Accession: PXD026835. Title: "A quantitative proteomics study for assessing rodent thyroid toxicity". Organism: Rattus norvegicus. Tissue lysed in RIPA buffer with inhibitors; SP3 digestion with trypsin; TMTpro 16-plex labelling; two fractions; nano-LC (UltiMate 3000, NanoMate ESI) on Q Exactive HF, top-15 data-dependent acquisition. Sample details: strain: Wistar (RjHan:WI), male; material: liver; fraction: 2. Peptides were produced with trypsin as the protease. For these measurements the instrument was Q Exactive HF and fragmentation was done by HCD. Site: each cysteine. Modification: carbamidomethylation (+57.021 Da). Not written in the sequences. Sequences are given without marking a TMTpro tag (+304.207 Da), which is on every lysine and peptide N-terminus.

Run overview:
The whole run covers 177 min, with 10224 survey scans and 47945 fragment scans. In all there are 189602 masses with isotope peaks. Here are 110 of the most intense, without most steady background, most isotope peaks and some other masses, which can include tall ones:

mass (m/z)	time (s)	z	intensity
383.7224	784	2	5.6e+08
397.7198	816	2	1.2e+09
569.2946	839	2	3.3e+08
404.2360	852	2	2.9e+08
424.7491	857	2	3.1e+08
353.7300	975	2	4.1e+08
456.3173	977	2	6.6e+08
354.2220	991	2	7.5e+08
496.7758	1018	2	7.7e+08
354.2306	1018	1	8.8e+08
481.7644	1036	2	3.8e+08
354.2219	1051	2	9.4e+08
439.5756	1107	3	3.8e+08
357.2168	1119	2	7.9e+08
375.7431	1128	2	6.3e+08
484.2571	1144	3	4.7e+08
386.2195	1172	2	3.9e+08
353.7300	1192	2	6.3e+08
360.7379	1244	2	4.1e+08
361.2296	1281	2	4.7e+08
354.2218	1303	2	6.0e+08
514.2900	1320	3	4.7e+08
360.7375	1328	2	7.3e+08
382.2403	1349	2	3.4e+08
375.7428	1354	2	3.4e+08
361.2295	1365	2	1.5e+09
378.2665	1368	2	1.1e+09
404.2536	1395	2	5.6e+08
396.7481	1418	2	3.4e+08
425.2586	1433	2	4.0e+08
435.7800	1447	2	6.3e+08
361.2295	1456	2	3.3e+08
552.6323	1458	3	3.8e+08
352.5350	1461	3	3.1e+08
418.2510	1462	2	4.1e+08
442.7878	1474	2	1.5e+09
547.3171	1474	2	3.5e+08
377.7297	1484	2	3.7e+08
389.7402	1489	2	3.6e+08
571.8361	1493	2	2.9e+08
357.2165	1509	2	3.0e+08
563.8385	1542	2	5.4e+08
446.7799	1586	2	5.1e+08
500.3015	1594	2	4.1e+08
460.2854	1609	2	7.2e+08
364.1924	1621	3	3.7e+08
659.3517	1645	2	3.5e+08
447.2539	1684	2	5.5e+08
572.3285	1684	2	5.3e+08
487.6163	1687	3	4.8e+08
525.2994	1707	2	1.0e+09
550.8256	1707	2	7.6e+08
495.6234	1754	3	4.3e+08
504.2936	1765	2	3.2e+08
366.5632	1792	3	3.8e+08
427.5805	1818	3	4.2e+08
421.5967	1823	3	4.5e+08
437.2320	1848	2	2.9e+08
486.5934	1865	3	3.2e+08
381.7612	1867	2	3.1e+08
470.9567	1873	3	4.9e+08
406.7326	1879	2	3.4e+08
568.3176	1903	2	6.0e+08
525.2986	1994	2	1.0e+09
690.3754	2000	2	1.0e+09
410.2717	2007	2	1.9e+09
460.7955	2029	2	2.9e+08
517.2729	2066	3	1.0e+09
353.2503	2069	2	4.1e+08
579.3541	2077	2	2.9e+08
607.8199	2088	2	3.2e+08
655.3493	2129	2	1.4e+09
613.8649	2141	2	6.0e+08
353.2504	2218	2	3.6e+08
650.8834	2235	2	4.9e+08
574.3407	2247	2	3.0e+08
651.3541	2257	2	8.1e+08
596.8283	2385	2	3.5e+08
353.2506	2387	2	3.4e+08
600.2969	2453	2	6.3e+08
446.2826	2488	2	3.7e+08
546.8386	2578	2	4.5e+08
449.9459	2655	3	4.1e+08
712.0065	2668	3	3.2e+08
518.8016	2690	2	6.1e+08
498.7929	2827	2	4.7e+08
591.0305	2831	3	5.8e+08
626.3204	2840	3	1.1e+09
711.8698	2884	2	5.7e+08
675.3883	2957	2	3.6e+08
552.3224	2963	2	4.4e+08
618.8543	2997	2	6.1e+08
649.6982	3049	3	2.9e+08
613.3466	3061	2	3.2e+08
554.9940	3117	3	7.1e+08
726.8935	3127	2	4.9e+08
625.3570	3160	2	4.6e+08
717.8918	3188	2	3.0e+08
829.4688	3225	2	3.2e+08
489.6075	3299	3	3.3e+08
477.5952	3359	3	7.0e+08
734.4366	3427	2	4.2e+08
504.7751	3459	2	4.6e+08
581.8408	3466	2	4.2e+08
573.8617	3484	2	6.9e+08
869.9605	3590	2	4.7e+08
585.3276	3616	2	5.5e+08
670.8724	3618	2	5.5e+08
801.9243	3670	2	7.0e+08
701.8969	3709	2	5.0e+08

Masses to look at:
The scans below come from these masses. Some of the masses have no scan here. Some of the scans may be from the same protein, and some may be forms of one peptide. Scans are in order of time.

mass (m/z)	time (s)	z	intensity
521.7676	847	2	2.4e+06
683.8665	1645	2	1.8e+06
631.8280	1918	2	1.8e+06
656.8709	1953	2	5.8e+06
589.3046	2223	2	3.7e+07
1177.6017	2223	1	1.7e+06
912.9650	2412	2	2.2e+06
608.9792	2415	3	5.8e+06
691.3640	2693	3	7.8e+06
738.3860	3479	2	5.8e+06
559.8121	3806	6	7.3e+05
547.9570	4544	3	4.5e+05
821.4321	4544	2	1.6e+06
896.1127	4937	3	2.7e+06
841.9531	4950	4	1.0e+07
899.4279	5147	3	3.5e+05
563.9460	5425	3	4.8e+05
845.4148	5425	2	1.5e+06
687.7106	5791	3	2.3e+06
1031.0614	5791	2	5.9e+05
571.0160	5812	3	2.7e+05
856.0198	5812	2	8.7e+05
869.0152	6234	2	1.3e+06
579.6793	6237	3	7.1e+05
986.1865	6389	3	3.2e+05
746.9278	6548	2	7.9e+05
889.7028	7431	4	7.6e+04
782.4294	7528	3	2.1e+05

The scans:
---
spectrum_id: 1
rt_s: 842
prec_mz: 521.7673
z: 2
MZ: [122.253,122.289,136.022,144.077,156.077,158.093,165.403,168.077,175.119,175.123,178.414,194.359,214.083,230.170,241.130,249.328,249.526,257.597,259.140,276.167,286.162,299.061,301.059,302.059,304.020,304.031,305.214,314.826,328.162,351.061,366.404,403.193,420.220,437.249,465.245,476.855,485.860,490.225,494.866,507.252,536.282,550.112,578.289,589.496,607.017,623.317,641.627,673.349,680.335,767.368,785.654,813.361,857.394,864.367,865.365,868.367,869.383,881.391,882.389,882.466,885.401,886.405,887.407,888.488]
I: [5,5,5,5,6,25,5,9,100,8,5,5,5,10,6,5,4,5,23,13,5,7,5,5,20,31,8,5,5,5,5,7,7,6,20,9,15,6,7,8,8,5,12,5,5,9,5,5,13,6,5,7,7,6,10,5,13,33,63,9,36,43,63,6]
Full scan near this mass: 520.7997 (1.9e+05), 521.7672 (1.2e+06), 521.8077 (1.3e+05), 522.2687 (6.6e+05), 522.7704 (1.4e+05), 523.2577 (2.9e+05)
Matched peaks:
175.12: y1 +R
276.17: y2 +T
420.22: y4 +GS
507.25: y5 +S
578.29: y6 +A
465.25: b1 +C
536.28: b2 +A
623.32: b3 +S
680.34: b4 +G
767.37: b5 +S
158.09: y1-17
259.14: y2-17
403.19: y4-17
490.23: y5-17
437.25: a1
305.21: whole tag
Interpretation: CASGSTR - almost certain, 99%
From: Glycogen debranching enzyme (Agl, A6HVA9)

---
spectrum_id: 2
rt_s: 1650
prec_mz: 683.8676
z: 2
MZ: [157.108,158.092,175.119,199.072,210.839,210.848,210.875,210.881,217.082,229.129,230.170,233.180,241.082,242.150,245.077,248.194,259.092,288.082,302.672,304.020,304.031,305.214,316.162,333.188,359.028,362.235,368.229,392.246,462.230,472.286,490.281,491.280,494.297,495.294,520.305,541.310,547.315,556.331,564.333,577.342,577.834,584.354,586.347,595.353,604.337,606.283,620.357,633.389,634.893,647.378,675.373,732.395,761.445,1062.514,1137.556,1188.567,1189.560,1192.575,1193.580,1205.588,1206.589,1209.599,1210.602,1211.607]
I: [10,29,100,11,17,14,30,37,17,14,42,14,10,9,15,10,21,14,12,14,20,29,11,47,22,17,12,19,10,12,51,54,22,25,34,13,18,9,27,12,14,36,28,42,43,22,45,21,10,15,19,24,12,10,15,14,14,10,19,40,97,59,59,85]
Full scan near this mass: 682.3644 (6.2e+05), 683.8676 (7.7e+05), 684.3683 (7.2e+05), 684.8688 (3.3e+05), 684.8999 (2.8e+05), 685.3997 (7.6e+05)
Matched peaks:
175.12: y1 +R
333.19: y3 +SA
462.23: y4 +E
606.28: y6 +GS
392.25: b1 +S
520.31: b2 +Q
633.39: b3 +L
761.45: b4 +Q
157.11: y1-18
158.09: y1-17
229.13: y2-17
316.16: y3-17
305.21: whole tag
Interpretation: SQLQGSESAR - almost certain, 99%
From: Hepatoma-derived growth factor-related protein 2 (Hdgfl2, Q925G1)

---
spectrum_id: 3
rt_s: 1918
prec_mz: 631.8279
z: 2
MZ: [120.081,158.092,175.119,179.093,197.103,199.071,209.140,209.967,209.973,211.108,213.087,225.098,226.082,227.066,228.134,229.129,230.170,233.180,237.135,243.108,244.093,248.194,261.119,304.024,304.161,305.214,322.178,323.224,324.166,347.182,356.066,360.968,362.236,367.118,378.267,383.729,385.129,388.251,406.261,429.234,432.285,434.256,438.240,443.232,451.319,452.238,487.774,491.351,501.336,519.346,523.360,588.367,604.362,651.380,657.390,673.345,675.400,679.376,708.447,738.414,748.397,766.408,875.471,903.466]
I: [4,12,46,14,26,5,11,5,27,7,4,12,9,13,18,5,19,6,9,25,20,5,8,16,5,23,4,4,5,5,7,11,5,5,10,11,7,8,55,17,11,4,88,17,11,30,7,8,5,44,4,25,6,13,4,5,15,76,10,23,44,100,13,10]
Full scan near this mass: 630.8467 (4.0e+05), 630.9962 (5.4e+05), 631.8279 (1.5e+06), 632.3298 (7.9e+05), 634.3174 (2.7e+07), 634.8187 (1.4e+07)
Matched peaks:
261.12: y2 +QN
406.26: b1 +T
519.35: b2 +I
679.38: b3 +C
766.41: b4 +S
903.47: b5 +H
452.24: b5^2+
243.11: y2-18
244.09: y2-17
501.34: b2-18
748.40: b4-18
443.23: b5-18^2+
378.27: a1
491.35: a2
651.38: a3
738.41: a4
875.47: a5
197.10: internal-SH-28
209.14: internal-HV-28
225.10: internal-SH
228.13: internal-VQ
237.14: internal-HV
324.17: internal-SHV
367.12: internal-CSH-18
385.13: internal-CSH
305.21: whole tag
Interpretation: TICSHVQN - almost certain, 98%
From: Large ribosomal subunit protein uL6 (Rpl9, P17077)

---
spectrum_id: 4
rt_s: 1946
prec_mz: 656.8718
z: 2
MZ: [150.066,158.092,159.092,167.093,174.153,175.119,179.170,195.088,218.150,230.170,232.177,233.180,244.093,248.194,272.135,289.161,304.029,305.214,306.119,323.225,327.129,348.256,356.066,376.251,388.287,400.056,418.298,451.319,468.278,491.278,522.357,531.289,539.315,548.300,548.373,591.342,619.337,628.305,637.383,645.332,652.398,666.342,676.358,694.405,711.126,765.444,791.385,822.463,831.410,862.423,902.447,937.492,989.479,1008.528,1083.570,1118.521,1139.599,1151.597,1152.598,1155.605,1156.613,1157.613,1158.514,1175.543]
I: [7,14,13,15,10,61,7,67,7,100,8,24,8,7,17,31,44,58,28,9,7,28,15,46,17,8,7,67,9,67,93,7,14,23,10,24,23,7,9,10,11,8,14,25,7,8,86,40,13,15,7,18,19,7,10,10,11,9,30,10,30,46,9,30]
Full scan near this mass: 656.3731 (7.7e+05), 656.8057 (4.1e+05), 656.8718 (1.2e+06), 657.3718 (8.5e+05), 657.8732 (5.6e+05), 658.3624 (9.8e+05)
Matched peaks:
451.32: y1 +K
522.36: y2 +A
637.38: y3 +D
694.41: y4 +G
765.44: y5 +A
822.46: y6 +G
937.49: y7 +D
376.25: b1 +A
491.28: b2 +D
548.30: b3 +G
619.34: b4 +A
676.36: b5 +G
791.39: b6 +D
862.42: b7 +A
348.26: a1
591.34: a4
244.09: internal-DGA
305.21: whole tag
Interpretation: ADGAGDAK - almost certain, 99%
From: Non-histone chromosomal protein HMG-17 (Hmgn2, P18437)

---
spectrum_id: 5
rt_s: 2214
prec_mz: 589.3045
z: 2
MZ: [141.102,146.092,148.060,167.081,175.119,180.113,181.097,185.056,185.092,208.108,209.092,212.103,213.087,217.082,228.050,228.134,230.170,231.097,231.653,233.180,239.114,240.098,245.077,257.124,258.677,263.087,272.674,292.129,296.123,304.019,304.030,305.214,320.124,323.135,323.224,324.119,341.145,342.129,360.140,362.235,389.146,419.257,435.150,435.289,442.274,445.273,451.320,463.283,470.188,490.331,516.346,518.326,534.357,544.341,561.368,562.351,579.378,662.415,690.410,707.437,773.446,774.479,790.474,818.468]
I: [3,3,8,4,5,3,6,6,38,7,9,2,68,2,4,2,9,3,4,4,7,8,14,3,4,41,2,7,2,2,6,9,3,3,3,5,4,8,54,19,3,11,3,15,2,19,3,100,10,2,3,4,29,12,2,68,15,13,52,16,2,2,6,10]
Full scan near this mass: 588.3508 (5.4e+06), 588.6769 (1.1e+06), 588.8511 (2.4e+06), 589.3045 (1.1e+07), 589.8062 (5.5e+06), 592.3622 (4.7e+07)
Matched peaks:
148.06: y1 +E
263.09: y2 +D
360.14: y3 +P
362.24: b1 +G
463.28: b2 +T
562.35: b3 +V
690.41: b4 +Q
818.47: b5 +Q
245.08: y2-18
342.13: y3-18
470.19: y4-18
445.27: b2-18
544.34: b3-18
435.29: a2
534.36: a3
662.42: a4
790.47: a5
185.09: internal-PD-28
213.09: internal-PD
228.13: internal-VQ
257.12: internal-QQ
341.15: internal-QPD
305.21: whole tag
Interpretation: GTVQQPDE - almost certain, 99%
From: Large ribosomal subunit protein uL6 (Rpl9, P17077)

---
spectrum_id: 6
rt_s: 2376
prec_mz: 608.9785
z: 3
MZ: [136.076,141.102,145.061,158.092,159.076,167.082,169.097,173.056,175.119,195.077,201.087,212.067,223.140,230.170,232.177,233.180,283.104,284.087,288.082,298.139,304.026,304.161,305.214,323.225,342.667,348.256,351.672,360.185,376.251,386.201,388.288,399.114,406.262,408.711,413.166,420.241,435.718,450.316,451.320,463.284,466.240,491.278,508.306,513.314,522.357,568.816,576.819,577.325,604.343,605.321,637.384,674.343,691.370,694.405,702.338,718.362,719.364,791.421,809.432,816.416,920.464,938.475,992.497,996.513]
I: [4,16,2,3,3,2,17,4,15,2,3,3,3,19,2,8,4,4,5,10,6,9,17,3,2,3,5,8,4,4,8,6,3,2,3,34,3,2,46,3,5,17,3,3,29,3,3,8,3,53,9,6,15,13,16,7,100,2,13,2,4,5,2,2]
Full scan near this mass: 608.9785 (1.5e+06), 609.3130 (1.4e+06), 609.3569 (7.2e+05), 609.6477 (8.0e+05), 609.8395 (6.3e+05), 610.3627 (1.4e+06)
Matched peaks:
451.32: y1 +K
522.36: y2 +A
637.38: y3 +D
694.41: y4 +G
809.43: y5 +D
938.48: y6 +E
420.24: b1 +D
491.28: b2 +A
605.32: b3 +N
719.36: b4 +N
816.42: b5 +P
791.42: y5-18
920.46: y6-18
702.34: b4-17
463.28: a2
577.33: a3
691.37: a4
141.10: internal-PA-28
145.06: internal-DG-28
169.10: internal-PA
173.06: internal-DG
201.09: internal-AE
288.08: internal-DGD
298.14: internal-PAE
413.17: internal-PAED
305.21: whole tag
Interpretation: DANNPAEDGDAK - almost certain, 99%
From: Non-histone chromosomal protein HMG-17 (Hmgn2, P18437)

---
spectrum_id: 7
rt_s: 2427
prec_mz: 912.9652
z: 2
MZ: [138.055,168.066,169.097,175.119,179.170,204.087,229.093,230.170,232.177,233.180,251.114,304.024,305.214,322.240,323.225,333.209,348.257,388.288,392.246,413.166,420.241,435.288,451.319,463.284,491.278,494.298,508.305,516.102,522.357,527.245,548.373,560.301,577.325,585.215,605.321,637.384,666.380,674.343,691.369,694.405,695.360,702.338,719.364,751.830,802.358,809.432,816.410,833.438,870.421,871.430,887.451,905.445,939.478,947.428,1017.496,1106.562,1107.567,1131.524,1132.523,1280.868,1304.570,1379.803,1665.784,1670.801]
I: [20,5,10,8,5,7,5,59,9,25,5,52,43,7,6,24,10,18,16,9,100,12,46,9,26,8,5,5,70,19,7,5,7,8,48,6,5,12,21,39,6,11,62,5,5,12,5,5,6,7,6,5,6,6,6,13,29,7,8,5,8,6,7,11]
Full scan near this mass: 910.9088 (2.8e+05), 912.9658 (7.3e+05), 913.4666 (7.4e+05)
The same neutral mass as scan 6, in a different charge state. Shared peaks include that scan's b3, b4, b5, y1, y2, y3, y4 and y5.
Matched peaks:
451.32: y1 +K
522.36: y2 +A
637.38: y3 +D
694.41: y4 +G
809.43: y5 +D
1106.56: y8 +PAE
420.24: b1 +D
491.28: b2 +A
605.32: b3 +N
719.36: b4 +N
816.41: b5 +P
887.45: b6 +A
1131.52: b8 +ED
702.34: b4-17
870.42: b6-17
392.25: a1
463.28: a2
577.33: a3
691.37: a4
169.10: internal-PA
229.09: internal-NN
413.17: internal-PAED
585.22: internal-PAEDGD
305.21: whole tag
1132.52: b8 isotope
Interpretation: DANNPAEDGDAK - almost certain, 99%
From: Non-histone chromosomal protein HMG-17 (Hmgn2, P18437)

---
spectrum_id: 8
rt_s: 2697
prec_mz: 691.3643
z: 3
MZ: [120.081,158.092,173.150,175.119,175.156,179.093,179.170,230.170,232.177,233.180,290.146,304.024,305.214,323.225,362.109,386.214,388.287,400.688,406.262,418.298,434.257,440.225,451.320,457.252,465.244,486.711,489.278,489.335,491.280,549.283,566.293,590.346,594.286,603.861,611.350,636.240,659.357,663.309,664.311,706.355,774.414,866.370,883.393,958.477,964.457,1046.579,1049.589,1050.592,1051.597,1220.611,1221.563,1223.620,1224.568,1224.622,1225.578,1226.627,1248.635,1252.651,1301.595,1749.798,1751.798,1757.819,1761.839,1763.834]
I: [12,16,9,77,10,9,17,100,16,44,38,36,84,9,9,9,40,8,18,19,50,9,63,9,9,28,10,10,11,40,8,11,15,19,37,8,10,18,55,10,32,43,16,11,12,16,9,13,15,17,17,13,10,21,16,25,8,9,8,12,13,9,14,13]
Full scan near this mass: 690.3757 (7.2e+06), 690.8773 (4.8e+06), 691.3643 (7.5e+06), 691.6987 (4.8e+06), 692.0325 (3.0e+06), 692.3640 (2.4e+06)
Matched peaks:
451.32: y1 +K
611.35: y2 +C
774.41: y3 +Y
603.86: y4^2+ +K
434.26: b1 +E
549.28: b2 +D
664.31: b3 +D
866.37: b5 +SD
406.26: a1
305.21: whole tag
Interpretation: EDDSDKYCK - almost certain, 99%
From: Glycogen debranching enzyme (Agl, A6HVA9)

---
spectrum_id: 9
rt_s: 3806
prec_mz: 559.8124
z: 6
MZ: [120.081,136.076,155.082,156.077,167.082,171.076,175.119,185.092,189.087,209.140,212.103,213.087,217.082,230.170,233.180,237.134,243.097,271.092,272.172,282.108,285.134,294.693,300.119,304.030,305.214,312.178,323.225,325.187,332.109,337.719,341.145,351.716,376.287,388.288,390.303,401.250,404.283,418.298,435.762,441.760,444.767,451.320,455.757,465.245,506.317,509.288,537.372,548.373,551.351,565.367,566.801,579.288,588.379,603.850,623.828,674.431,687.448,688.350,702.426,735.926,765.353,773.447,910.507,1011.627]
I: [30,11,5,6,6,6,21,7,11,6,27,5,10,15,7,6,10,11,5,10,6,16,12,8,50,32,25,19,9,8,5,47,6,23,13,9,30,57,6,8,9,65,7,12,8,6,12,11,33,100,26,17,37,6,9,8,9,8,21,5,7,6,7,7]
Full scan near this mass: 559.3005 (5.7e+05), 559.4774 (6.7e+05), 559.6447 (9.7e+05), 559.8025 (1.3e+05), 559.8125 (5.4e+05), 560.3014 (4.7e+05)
Matched peaks:
451.32: y1 +K
588.38: y2 +H
294.69: y2^2+
687.45: y3 +V
1011.63: y6 +PNL
506.32: y6^2+
418.30: b1 +L
565.37: b2 +F
702.43: b3 +H
351.72: b3^2+
401.25: b4^2+ +V
444.77: b5^2+ +S
509.29: b6^2+ +E
566.80: b7^2+ +D
435.76: b5-18^2+
390.30: a1
537.37: a2
674.43: a3
167.08: internal-PS-18
185.09: internal-PS
189.09: internal-SE-28
209.14: internal-HV-28
212.10: internal-PN
213.09: internal-DP
217.08: internal-SE
237.13: internal-HV
282.11: internal-DPS-18
285.13: internal-FH
300.12: internal-DPS
325.19: internal-PNL
332.11: internal-SED
341.15: internal-PNE
773.45: internal-PNEK
910.51: internal-PNEKH
120.08: immonium F
305.21: whole tag
Interpretation: LFHVSEDPSDPNEKHPNLVHK as its M+2 isotope - almost certain, 98%
From: Glycogen debranching enzyme (Agl, A6HVA9)

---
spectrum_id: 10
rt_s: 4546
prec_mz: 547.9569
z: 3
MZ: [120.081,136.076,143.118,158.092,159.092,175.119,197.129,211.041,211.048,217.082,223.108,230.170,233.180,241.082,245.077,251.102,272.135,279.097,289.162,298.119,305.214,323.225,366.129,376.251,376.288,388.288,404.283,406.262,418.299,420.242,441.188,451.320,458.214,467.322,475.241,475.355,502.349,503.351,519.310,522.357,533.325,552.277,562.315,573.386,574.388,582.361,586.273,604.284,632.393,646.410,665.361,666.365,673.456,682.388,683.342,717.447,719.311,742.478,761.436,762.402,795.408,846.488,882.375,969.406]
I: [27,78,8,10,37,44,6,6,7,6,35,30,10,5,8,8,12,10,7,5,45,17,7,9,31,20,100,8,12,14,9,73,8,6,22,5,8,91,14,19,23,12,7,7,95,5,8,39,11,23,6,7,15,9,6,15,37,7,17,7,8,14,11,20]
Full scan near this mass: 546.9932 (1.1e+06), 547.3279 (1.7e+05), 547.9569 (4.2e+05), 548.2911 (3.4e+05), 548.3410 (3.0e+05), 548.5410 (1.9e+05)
Matched peaks:
175.12: y1 +R
289.16: y2 +N
475.24: y3 +W
604.28: y4 +E
719.31: y5 +D
882.38: y6 +Y
969.41: y7 +S
404.28: b1 +V
503.35: b2 +V
574.39: b3 +A
673.46: b4 +V
158.09: y1-17
272.14: y2-17
458.21: y3-17
586.27: y4-18
742.48: b5-18
376.29: a1
475.36: a2
217.08: internal-DE-28
223.11: internal-SY-28
245.08: internal-DE
251.10: internal-SY
279.10: internal-YD
366.13: internal-SYD
136.08: immonium Y
159.09: immonium W
305.21: whole tag
Interpretation: VVAVSYDEWNR - almost certain, 99%
From: Glycogen debranching enzyme (Agl, A6HVA9)

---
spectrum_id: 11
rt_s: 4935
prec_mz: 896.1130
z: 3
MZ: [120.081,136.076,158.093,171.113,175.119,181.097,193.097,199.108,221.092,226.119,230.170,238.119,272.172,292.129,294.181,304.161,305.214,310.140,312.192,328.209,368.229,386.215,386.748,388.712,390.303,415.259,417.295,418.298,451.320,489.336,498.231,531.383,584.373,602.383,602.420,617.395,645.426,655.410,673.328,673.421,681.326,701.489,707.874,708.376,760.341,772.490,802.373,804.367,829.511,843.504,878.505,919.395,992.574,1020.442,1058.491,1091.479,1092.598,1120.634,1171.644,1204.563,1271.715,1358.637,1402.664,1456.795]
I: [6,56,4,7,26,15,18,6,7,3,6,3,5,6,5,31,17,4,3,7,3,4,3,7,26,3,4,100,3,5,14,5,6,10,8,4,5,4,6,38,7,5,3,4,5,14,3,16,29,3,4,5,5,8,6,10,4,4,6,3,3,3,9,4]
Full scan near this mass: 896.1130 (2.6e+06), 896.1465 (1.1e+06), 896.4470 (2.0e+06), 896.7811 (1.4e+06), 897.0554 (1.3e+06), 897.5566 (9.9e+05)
Matched peaks:
175.12: y1 +R
386.22: y3 +PN
388.71: y6^2+ +FSR
802.37: b4
158.09: y1-17
120.08: immonium F
136.08: immonium Y
305.21: whole tag
Interpretation: SCYSLADQLELNPDFSRPNR - about even, 60%
From: Glycogen debranching enzyme (Agl, A6HVA9), if the peptide is right

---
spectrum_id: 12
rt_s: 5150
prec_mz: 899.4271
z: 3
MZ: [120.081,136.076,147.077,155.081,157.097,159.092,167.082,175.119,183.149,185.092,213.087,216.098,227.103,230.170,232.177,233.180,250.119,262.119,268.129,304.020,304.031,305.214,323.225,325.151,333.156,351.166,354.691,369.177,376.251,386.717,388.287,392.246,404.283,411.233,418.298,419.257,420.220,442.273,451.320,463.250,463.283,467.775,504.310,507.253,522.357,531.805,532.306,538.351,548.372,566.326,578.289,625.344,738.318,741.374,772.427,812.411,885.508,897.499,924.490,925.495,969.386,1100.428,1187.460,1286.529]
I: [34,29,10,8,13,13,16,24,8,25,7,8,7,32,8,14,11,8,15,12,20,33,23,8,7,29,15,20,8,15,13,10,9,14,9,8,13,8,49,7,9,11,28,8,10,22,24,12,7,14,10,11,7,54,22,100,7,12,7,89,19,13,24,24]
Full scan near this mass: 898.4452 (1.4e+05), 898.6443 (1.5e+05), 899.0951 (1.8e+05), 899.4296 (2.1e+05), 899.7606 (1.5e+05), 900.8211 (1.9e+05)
Relative to scan 1, the neutral mass is about 1653.74 Da heavier. Shared peaks include that scan's y1, y4, y5 and y6.
Matched peaks:
175.12: y1 +R
420.22: y4 +GST
507.25: y5 +S
578.29: y6 +A
738.32: y7 +C
969.39: y9 +AC
1100.43: y10 +M
1187.46: y11 +S
1286.53: y12 +V
392.25: b1 +S
463.28: b2 +A
741.37: b4 +YD
812.41: b5 +A
925.50: b6 +L
897.50: a6
216.10: internal-ASG
136.08: immonium Y
305.21: whole tag
Interpretation: SAYDALPSTTVVSMACCASGSTR - almost certain, 99%
From: Glycogen debranching enzyme (Agl, A6HVA9)

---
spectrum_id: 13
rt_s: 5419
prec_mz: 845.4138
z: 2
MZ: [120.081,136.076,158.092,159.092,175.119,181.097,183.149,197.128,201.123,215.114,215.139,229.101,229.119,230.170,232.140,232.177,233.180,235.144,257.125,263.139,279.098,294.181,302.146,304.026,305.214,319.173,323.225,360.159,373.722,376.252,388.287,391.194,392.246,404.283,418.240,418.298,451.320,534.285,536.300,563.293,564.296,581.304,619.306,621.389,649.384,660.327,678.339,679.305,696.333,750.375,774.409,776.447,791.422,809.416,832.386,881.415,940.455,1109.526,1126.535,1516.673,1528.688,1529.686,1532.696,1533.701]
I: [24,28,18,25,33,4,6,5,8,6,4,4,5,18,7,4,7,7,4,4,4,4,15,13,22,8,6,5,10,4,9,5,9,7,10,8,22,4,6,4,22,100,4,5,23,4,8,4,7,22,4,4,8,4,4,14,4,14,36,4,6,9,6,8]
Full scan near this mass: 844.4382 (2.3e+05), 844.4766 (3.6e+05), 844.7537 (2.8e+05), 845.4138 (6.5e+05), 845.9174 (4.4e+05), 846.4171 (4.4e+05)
Matched peaks:
175.12: y1 +R
232.14: y2 +G
319.17: y3 +S
418.24: y4 +V
581.30: y5 +Y
696.33: y6 +D
809.42: y7 +I
940.46: y8 +M
1126.54: y9 +W
392.25: b1 +S
564.30: b3 +GD
750.38: b4 +W
881.42: b5 +M
1109.53: b7 +ID
158.09: y1-17
215.11: y2-17
302.15: y3-17
563.29: y5-18
679.31: y6-17
536.30: a3
201.12: internal-ID-28
229.12: internal-ID
235.14: internal-YV-28
263.14: internal-YV
279.10: internal-DY
360.16: internal-MID
136.08: immonium Y
159.09: immonium W
305.21: whole tag
Interpretation: SGDWMIDYVSGR - almost certain, 99%
From: Glycogen debranching enzyme (Agl, A6HVA9)

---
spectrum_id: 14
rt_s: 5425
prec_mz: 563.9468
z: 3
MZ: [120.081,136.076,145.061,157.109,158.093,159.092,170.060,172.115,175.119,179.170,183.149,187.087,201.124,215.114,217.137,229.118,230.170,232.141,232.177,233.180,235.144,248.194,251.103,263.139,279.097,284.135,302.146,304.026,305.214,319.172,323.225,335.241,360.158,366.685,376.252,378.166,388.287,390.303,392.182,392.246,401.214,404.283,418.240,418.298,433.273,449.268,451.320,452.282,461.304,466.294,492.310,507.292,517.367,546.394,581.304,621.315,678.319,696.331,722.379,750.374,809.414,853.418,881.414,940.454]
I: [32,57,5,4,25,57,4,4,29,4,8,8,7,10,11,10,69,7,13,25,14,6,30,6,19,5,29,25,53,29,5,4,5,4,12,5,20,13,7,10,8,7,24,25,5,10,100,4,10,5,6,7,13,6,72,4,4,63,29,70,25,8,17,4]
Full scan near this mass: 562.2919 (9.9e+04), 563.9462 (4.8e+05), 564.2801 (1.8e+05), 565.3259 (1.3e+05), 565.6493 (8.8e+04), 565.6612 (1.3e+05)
The same neutral mass as scan 13, in a different charge state and at about the same time. Shared peaks include that scan's y1, y2, y3, y4, y5, y6, y7 and y8.
Matched peaks:
175.12: y1 +R
232.14: y2 +G
319.17: y3 +S
418.24: y4 +V
581.30: y5 +Y
696.33: y6 +D
809.41: y7 +I
940.45: y8 +M
392.25: b1 +S
449.27: b2 +G
750.37: b4 +DW
881.41: b5 +M
157.11: y1-18
158.09: y1-17
215.11: y2-17
302.15: y3-17
401.21: y4-17
678.32: y6-18
722.38: a4
853.42: a5
145.06: internal-SG
201.12: internal-ID-28
229.12: internal-ID
235.14: internal-YV-28
251.10: internal-DY-28
263.14: internal-YV
279.10: internal-DY
360.16: internal-MID
378.17: internal-DYV
392.18: internal-IDY
136.08: immonium Y
159.09: immonium W
305.21: whole tag
Interpretation: SGDWMIDYVSGR - almost certain, 99%
From: Glycogen debranching enzyme (Agl, A6HVA9)

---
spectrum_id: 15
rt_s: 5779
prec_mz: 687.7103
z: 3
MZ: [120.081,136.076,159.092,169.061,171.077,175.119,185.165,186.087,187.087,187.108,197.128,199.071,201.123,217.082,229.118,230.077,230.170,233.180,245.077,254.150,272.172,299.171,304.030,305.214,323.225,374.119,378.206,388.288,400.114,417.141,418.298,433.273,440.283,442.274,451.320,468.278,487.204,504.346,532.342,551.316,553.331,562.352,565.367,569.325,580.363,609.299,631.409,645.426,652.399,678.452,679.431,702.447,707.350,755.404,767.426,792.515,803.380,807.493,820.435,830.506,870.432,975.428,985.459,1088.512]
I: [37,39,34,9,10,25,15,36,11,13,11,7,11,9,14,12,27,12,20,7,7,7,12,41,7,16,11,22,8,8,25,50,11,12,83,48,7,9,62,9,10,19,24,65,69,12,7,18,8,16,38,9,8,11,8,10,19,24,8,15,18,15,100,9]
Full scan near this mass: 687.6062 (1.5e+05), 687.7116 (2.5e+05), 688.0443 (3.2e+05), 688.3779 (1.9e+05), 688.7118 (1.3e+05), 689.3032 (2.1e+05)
Matched peaks:
451.32: y1 +K
580.36: y2 +E
679.43: y3 +V
792.52: y4 +L
468.28: b1 +Y
569.33: b2 +T
755.40: b3 +W
870.43: b4 +D
985.46: b5 +D
562.35: y2-18
551.32: b2-18
440.28: a1
186.09: internal-GQ
201.12: internal-VE-28
229.12: internal-VE
299.17: internal-GQL
417.14: internal-WDD
136.08: immonium Y
159.09: immonium W
305.21: whole tag
Interpretation: YTWDDVGQLVEK - almost certain, 99%
From: Glycogen debranching enzyme (Agl, A6HVA9)

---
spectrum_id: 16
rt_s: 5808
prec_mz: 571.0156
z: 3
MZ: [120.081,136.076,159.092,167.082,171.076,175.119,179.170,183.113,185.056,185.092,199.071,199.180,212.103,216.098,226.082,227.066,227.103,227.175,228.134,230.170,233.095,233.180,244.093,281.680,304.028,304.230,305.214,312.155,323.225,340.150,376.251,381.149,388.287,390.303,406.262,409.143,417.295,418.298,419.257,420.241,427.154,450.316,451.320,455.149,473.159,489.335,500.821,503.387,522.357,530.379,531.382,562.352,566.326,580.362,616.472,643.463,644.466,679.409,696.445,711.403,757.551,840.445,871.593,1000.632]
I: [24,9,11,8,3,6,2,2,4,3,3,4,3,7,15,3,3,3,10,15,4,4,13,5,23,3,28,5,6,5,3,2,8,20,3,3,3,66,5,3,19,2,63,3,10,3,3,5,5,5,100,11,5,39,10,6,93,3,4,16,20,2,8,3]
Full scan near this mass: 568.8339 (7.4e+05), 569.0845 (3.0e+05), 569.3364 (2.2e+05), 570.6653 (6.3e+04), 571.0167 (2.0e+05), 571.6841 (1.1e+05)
Matched peaks:
451.32: y1 +K
580.36: y2 +E
711.40: y3 +M
840.45: y4 +E
418.30: b1 +I
531.38: b2 +L
644.47: b3 +L
757.55: b4 +L
871.59: b5 +N
1000.63: b6 +E
562.35: y2-18
281.68: y2-18^2+
390.30: a1
503.39: a2
616.47: a3
199.18: internal-LL-28
216.10: internal-NE-28
226.08: internal-NE-18
227.18: internal-LL
228.13: internal-LN
244.09: internal-NE
305.21: whole tag
Interpretation: ILLLNEMEK - almost certain, 99%
From: Glycogen debranching enzyme (Agl, A6HVA9)

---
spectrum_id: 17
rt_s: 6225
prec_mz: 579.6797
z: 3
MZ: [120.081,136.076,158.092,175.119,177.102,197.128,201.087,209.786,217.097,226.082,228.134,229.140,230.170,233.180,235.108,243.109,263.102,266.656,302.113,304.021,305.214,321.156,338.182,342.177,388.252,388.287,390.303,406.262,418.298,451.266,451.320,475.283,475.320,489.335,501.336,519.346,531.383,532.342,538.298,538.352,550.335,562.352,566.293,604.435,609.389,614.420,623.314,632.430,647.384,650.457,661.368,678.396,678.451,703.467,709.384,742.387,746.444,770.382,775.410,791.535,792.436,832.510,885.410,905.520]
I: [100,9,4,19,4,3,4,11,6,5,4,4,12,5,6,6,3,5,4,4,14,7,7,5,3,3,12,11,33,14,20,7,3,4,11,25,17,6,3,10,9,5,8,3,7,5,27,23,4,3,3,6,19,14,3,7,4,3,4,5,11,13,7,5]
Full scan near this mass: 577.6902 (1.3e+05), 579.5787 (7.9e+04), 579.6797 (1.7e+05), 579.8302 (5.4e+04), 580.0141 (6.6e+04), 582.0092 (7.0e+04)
Matched peaks:
175.12: y1 +R
338.18: y2 +Y
451.27: y3 +L
550.34: y4 +V
678.40: y5 +Q
792.44: y6 +N
905.52: y7 +L
418.30: b1 +L
519.35: b2 +T
632.43: b3 +L
703.47: b4 +A
832.51: b5 +E
158.09: y1-17
321.16: y2-17
661.37: y5-17
775.41: y6-17
501.34: b2-18
614.42: b3-18
390.30: a1
604.44: a3
342.18: internal-NQV
136.08: immonium Y
305.21: whole tag
Interpretation: LTLAELNQVLYR - almost certain, 99%
From: Glycogen debranching enzyme (Agl, A6HVA9)

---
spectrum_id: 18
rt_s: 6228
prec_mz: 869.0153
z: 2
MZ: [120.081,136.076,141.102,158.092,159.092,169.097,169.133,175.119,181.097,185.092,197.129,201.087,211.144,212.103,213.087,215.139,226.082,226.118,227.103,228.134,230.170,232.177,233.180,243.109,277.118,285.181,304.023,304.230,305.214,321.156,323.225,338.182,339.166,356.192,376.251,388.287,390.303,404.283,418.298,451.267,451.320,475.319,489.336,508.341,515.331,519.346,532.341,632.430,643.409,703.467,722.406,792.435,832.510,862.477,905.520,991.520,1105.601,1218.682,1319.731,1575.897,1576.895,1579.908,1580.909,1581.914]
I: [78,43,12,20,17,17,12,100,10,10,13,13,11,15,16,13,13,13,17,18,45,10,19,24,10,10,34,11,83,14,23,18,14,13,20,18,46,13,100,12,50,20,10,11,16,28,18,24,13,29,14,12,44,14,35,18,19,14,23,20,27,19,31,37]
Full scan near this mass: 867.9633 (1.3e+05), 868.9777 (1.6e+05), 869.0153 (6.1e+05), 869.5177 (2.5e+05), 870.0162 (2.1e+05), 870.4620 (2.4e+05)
The same neutral mass as scan 17, at another charge and at about the same time. Recurring here: that scan's b3, b4, b5, y1, y2, y3, y6 and y7.
Matched peaks:
175.12: y1 +R
338.18: y2 +Y
451.27: y3 +L
792.44: y6 +NQV
905.52: y7 +L
1105.60: y9 +AE
1218.68: y10 +L
1319.73: y11 +T
418.30: b1 +L
519.35: b2 +T
632.43: b3 +L
703.47: b4 +A
832.51: b5 +E
158.09: y1-17
321.16: y2-17
390.30: a1
356.19: internal-LNQ
136.08: immonium Y
305.21: whole tag
Interpretation: LTLAELNQVLYR - almost certain, 99%
From: Glycogen debranching enzyme (Agl, A6HVA9)

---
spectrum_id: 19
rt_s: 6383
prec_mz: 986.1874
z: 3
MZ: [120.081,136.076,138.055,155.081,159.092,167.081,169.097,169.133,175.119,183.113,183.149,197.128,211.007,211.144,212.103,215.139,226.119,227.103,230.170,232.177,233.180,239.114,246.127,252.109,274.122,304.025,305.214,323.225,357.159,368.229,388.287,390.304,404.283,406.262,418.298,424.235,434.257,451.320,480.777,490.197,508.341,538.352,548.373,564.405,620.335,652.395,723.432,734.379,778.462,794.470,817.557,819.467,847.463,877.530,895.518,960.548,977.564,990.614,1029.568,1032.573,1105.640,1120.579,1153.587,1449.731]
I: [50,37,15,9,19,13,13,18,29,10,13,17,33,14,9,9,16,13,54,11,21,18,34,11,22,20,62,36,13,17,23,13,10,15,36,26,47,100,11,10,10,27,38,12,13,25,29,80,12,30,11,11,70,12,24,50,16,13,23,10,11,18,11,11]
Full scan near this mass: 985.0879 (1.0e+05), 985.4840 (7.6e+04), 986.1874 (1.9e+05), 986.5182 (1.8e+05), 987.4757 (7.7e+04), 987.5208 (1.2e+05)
Matched peaks:
451.32: y1 +K
538.35: y2 +S
652.40: y3 +N
723.43: y4 +A
794.47: y5 +A
895.52: y6 +T
1032.57: y7 +H
434.26: b1 +E
620.34: b2 +W
734.38: b3 +N
847.46: b4 +I
960.55: b5 +L
1120.58: b6 +C
1449.73: b9 +ITD
406.26: a1
819.47: a4
197.13: internal-IT-18
215.14: internal-IT
239.11: internal-HT
246.13: internal-LC-28
252.11: internal-NH
274.12: internal-LC
490.20: internal-CITD
136.08: immonium Y
159.09: immonium W
305.21: whole tag
Interpretation: EWNILCITDVVYNHTAANSK - almost certain, 99%
From: Glycogen debranching enzyme (Agl, A6HVA9)

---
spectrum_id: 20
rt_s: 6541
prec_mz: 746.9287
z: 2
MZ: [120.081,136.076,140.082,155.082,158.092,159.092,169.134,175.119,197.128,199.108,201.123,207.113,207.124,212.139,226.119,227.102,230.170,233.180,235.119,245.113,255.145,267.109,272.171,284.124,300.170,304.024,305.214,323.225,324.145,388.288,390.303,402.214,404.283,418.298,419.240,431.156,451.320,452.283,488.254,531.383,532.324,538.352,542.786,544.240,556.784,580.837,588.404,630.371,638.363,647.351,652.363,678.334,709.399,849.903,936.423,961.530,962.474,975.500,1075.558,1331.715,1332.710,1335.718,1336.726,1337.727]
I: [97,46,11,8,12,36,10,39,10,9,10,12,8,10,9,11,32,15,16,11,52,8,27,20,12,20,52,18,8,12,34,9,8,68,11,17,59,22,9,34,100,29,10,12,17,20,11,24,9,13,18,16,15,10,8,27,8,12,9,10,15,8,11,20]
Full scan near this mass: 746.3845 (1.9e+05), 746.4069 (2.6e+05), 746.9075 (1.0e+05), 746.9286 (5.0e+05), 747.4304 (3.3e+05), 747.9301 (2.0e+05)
Matched peaks:
175.12: y1 +R
272.17: y2 +P
419.24: y3 +F
532.32: y4 +I
647.35: y5 +D
962.47: y7 +WE
1075.56: y8 +I
418.30: b1 +I
531.38: b2 +I
961.53: b5 +WED
158.09: y1-17
255.15: y2-17
402.21: y3-17
390.30: a1
300.17: internal-IW
431.16: internal-WED
544.24: internal-IWED
120.08: immonium F
159.09: immonium W
305.21: whole tag
Interpretation: IIWEDIFPR - almost certain, 99%
From: Glycogen debranching enzyme (Agl, A6HVA9)

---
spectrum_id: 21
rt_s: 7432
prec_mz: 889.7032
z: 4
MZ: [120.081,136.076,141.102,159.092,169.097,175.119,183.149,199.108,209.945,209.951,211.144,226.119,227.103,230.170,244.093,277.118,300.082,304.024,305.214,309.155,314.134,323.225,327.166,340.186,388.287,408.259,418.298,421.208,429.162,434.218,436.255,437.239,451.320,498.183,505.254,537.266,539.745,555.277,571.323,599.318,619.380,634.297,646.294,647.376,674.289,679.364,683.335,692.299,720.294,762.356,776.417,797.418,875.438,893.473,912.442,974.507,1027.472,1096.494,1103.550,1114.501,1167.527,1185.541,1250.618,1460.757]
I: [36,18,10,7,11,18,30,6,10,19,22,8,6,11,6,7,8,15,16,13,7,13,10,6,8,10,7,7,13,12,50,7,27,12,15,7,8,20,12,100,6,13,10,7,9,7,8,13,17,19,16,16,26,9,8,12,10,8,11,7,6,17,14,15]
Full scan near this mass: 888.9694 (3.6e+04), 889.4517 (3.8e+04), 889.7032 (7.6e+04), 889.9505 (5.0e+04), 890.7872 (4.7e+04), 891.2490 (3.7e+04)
Matched peaks:
175.12: y1 +R
434.22: y3 +MQ
505.25: y4 +A
634.30: y5 +E
762.36: y6 +Q
875.44: y7 +I
974.51: y8 +V
1103.55: y9 +E
1250.62: y10 +F
1460.76: y12 +PL
436.26: b1 +M
599.32: b2 +Y
797.42: b4 +PT
912.44: b5 +D
1027.47: b6 +D
1114.50: b7 +S
1185.54: b8 +A
1096.49: b7-18
1167.53: b8-18
408.26: a1
571.32: a2
141.10: internal-PA-28
169.10: internal-PA
183.15: internal-LP-28
199.11: internal-PT
211.14: internal-LP
226.12: internal-QP
244.09: internal-DQ
277.12: internal-FE
314.13: internal-PTD
327.17: internal-PAGT
429.16: internal-PTDD
555.28: internal-PAGTLD
120.08: immonium F
136.08: immonium Y
305.21: whole tag
Interpretation: MYPTDDSAP[Oxidation]LPAGTLDQPLFEVIQEAMQR as its M+2 isotope - about even, 40%; MYPTDDSAPLP[Oxidation]AGTLDQPLFEVIQEAMQR as its M+2 isotope - about even, 40%
Too few site-determining ions to place the modification firmly.
From: Glycogen debranching enzyme (Agl, A6HVA9)

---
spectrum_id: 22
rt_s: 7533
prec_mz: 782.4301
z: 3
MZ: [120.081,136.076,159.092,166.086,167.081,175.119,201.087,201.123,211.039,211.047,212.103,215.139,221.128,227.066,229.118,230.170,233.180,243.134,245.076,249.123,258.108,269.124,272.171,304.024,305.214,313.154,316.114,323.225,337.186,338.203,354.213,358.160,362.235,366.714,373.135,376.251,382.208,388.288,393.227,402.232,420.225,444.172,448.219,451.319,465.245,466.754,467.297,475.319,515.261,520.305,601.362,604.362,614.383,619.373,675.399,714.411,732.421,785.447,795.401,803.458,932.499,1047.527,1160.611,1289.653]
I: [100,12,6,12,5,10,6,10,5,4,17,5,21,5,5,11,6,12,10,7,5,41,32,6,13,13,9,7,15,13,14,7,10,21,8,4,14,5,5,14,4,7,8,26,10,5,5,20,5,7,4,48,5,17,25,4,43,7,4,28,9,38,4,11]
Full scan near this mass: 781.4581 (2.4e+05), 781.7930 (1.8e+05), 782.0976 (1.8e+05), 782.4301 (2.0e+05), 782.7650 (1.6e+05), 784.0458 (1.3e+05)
Matched peaks:
175.12: y1 +R
785.45: y6
393.23: y6^2+
604.36: b3 +LAD
732.42: b4 +Q
714.41: b4-18
120.08: immonium F
305.21: whole tag
Interpretation: LADQLELNPDFSRPNRR - about even, 60%
From: Glycogen debranching enzyme (Agl, A6HVA9), if the peptide is right

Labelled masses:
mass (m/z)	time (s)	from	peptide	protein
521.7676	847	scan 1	CASGSTR	Agl
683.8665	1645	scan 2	SQLQGSESAR	Hdgfl2
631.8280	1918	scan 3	TICSHVQN	Rpl9
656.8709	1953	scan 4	ADGAGDAK	Hmgn2
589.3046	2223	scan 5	GTVQQPDE	Rpl9
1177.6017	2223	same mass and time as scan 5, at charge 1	GTVQQPDE	Rpl9
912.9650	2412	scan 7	DANNPAEDGDAK	Hmgn2
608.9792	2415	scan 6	DANNPAEDGDAK	Hmgn2
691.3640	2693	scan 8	EDDSDKYCK	Agl
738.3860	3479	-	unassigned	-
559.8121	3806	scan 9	LFHVSEDPSDPNEKHPNLVHK as its M+2 isotope	Agl
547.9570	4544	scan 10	VVAVSYDEWNR	Agl
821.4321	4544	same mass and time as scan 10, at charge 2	VVAVSYDEWNR	Agl
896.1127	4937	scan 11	SCYSLADQLELNPDFSRPNR (uncertain)	Agl, if the peptide is right
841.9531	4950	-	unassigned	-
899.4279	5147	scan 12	SAYDALPSTTVVSMACCASGSTR	Agl
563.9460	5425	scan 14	SGDWMIDYVSGR	Agl
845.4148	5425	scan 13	SGDWMIDYVSGR	Agl
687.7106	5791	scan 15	YTWDDVGQLVEK	Agl
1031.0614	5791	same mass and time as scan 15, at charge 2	YTWDDVGQLVEK	Agl
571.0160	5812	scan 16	ILLLNEMEK	Agl
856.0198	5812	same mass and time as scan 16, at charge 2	ILLLNEMEK	Agl
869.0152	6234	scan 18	LTLAELNQVLYR	Agl
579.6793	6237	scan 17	LTLAELNQVLYR	Agl
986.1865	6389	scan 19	EWNILCITDVVYNHTAANSK	Agl
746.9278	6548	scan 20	IIWEDIFPR	Agl
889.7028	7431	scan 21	MYPTDDSAP[Oxidation]LPAGTLDQPLFEVIQEAMQR as its M+2 isotope (site uncertain)	Agl
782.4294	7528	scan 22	LADQLELNPDFSRPNRR (uncertain)	Agl, if the peptide is right

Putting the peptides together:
- Scans 1, 8, 9, 10, 12, 13, 14, 15, 16, 17, 18, 19, 20 and 21: 12 peptides of Glycogen debranching enzyme (Agl, A6HVA9). These scans cover residues 9-17, 74-82, 192-203, 207-226, 287-295, 636-658, 899-910, 962-973, 1182-1210, 1319-1329 and 1338-1358 of its 1532 residues. Scans 11 and 22 may belong here too.
- Scans 3 and 5: 2 peptides of Large ribosomal subunit protein uL6 (Rpl9, P17077). These scans cover residues 72-79 and 185-192 of its 192 residues.
- Scans 4, 6 and 7: 2 peptides of Non-histone chromosomal protein HMG-17 (Hmgn2, P18437). These scans cover residues 65-76 and 83-90 of its 90 residues.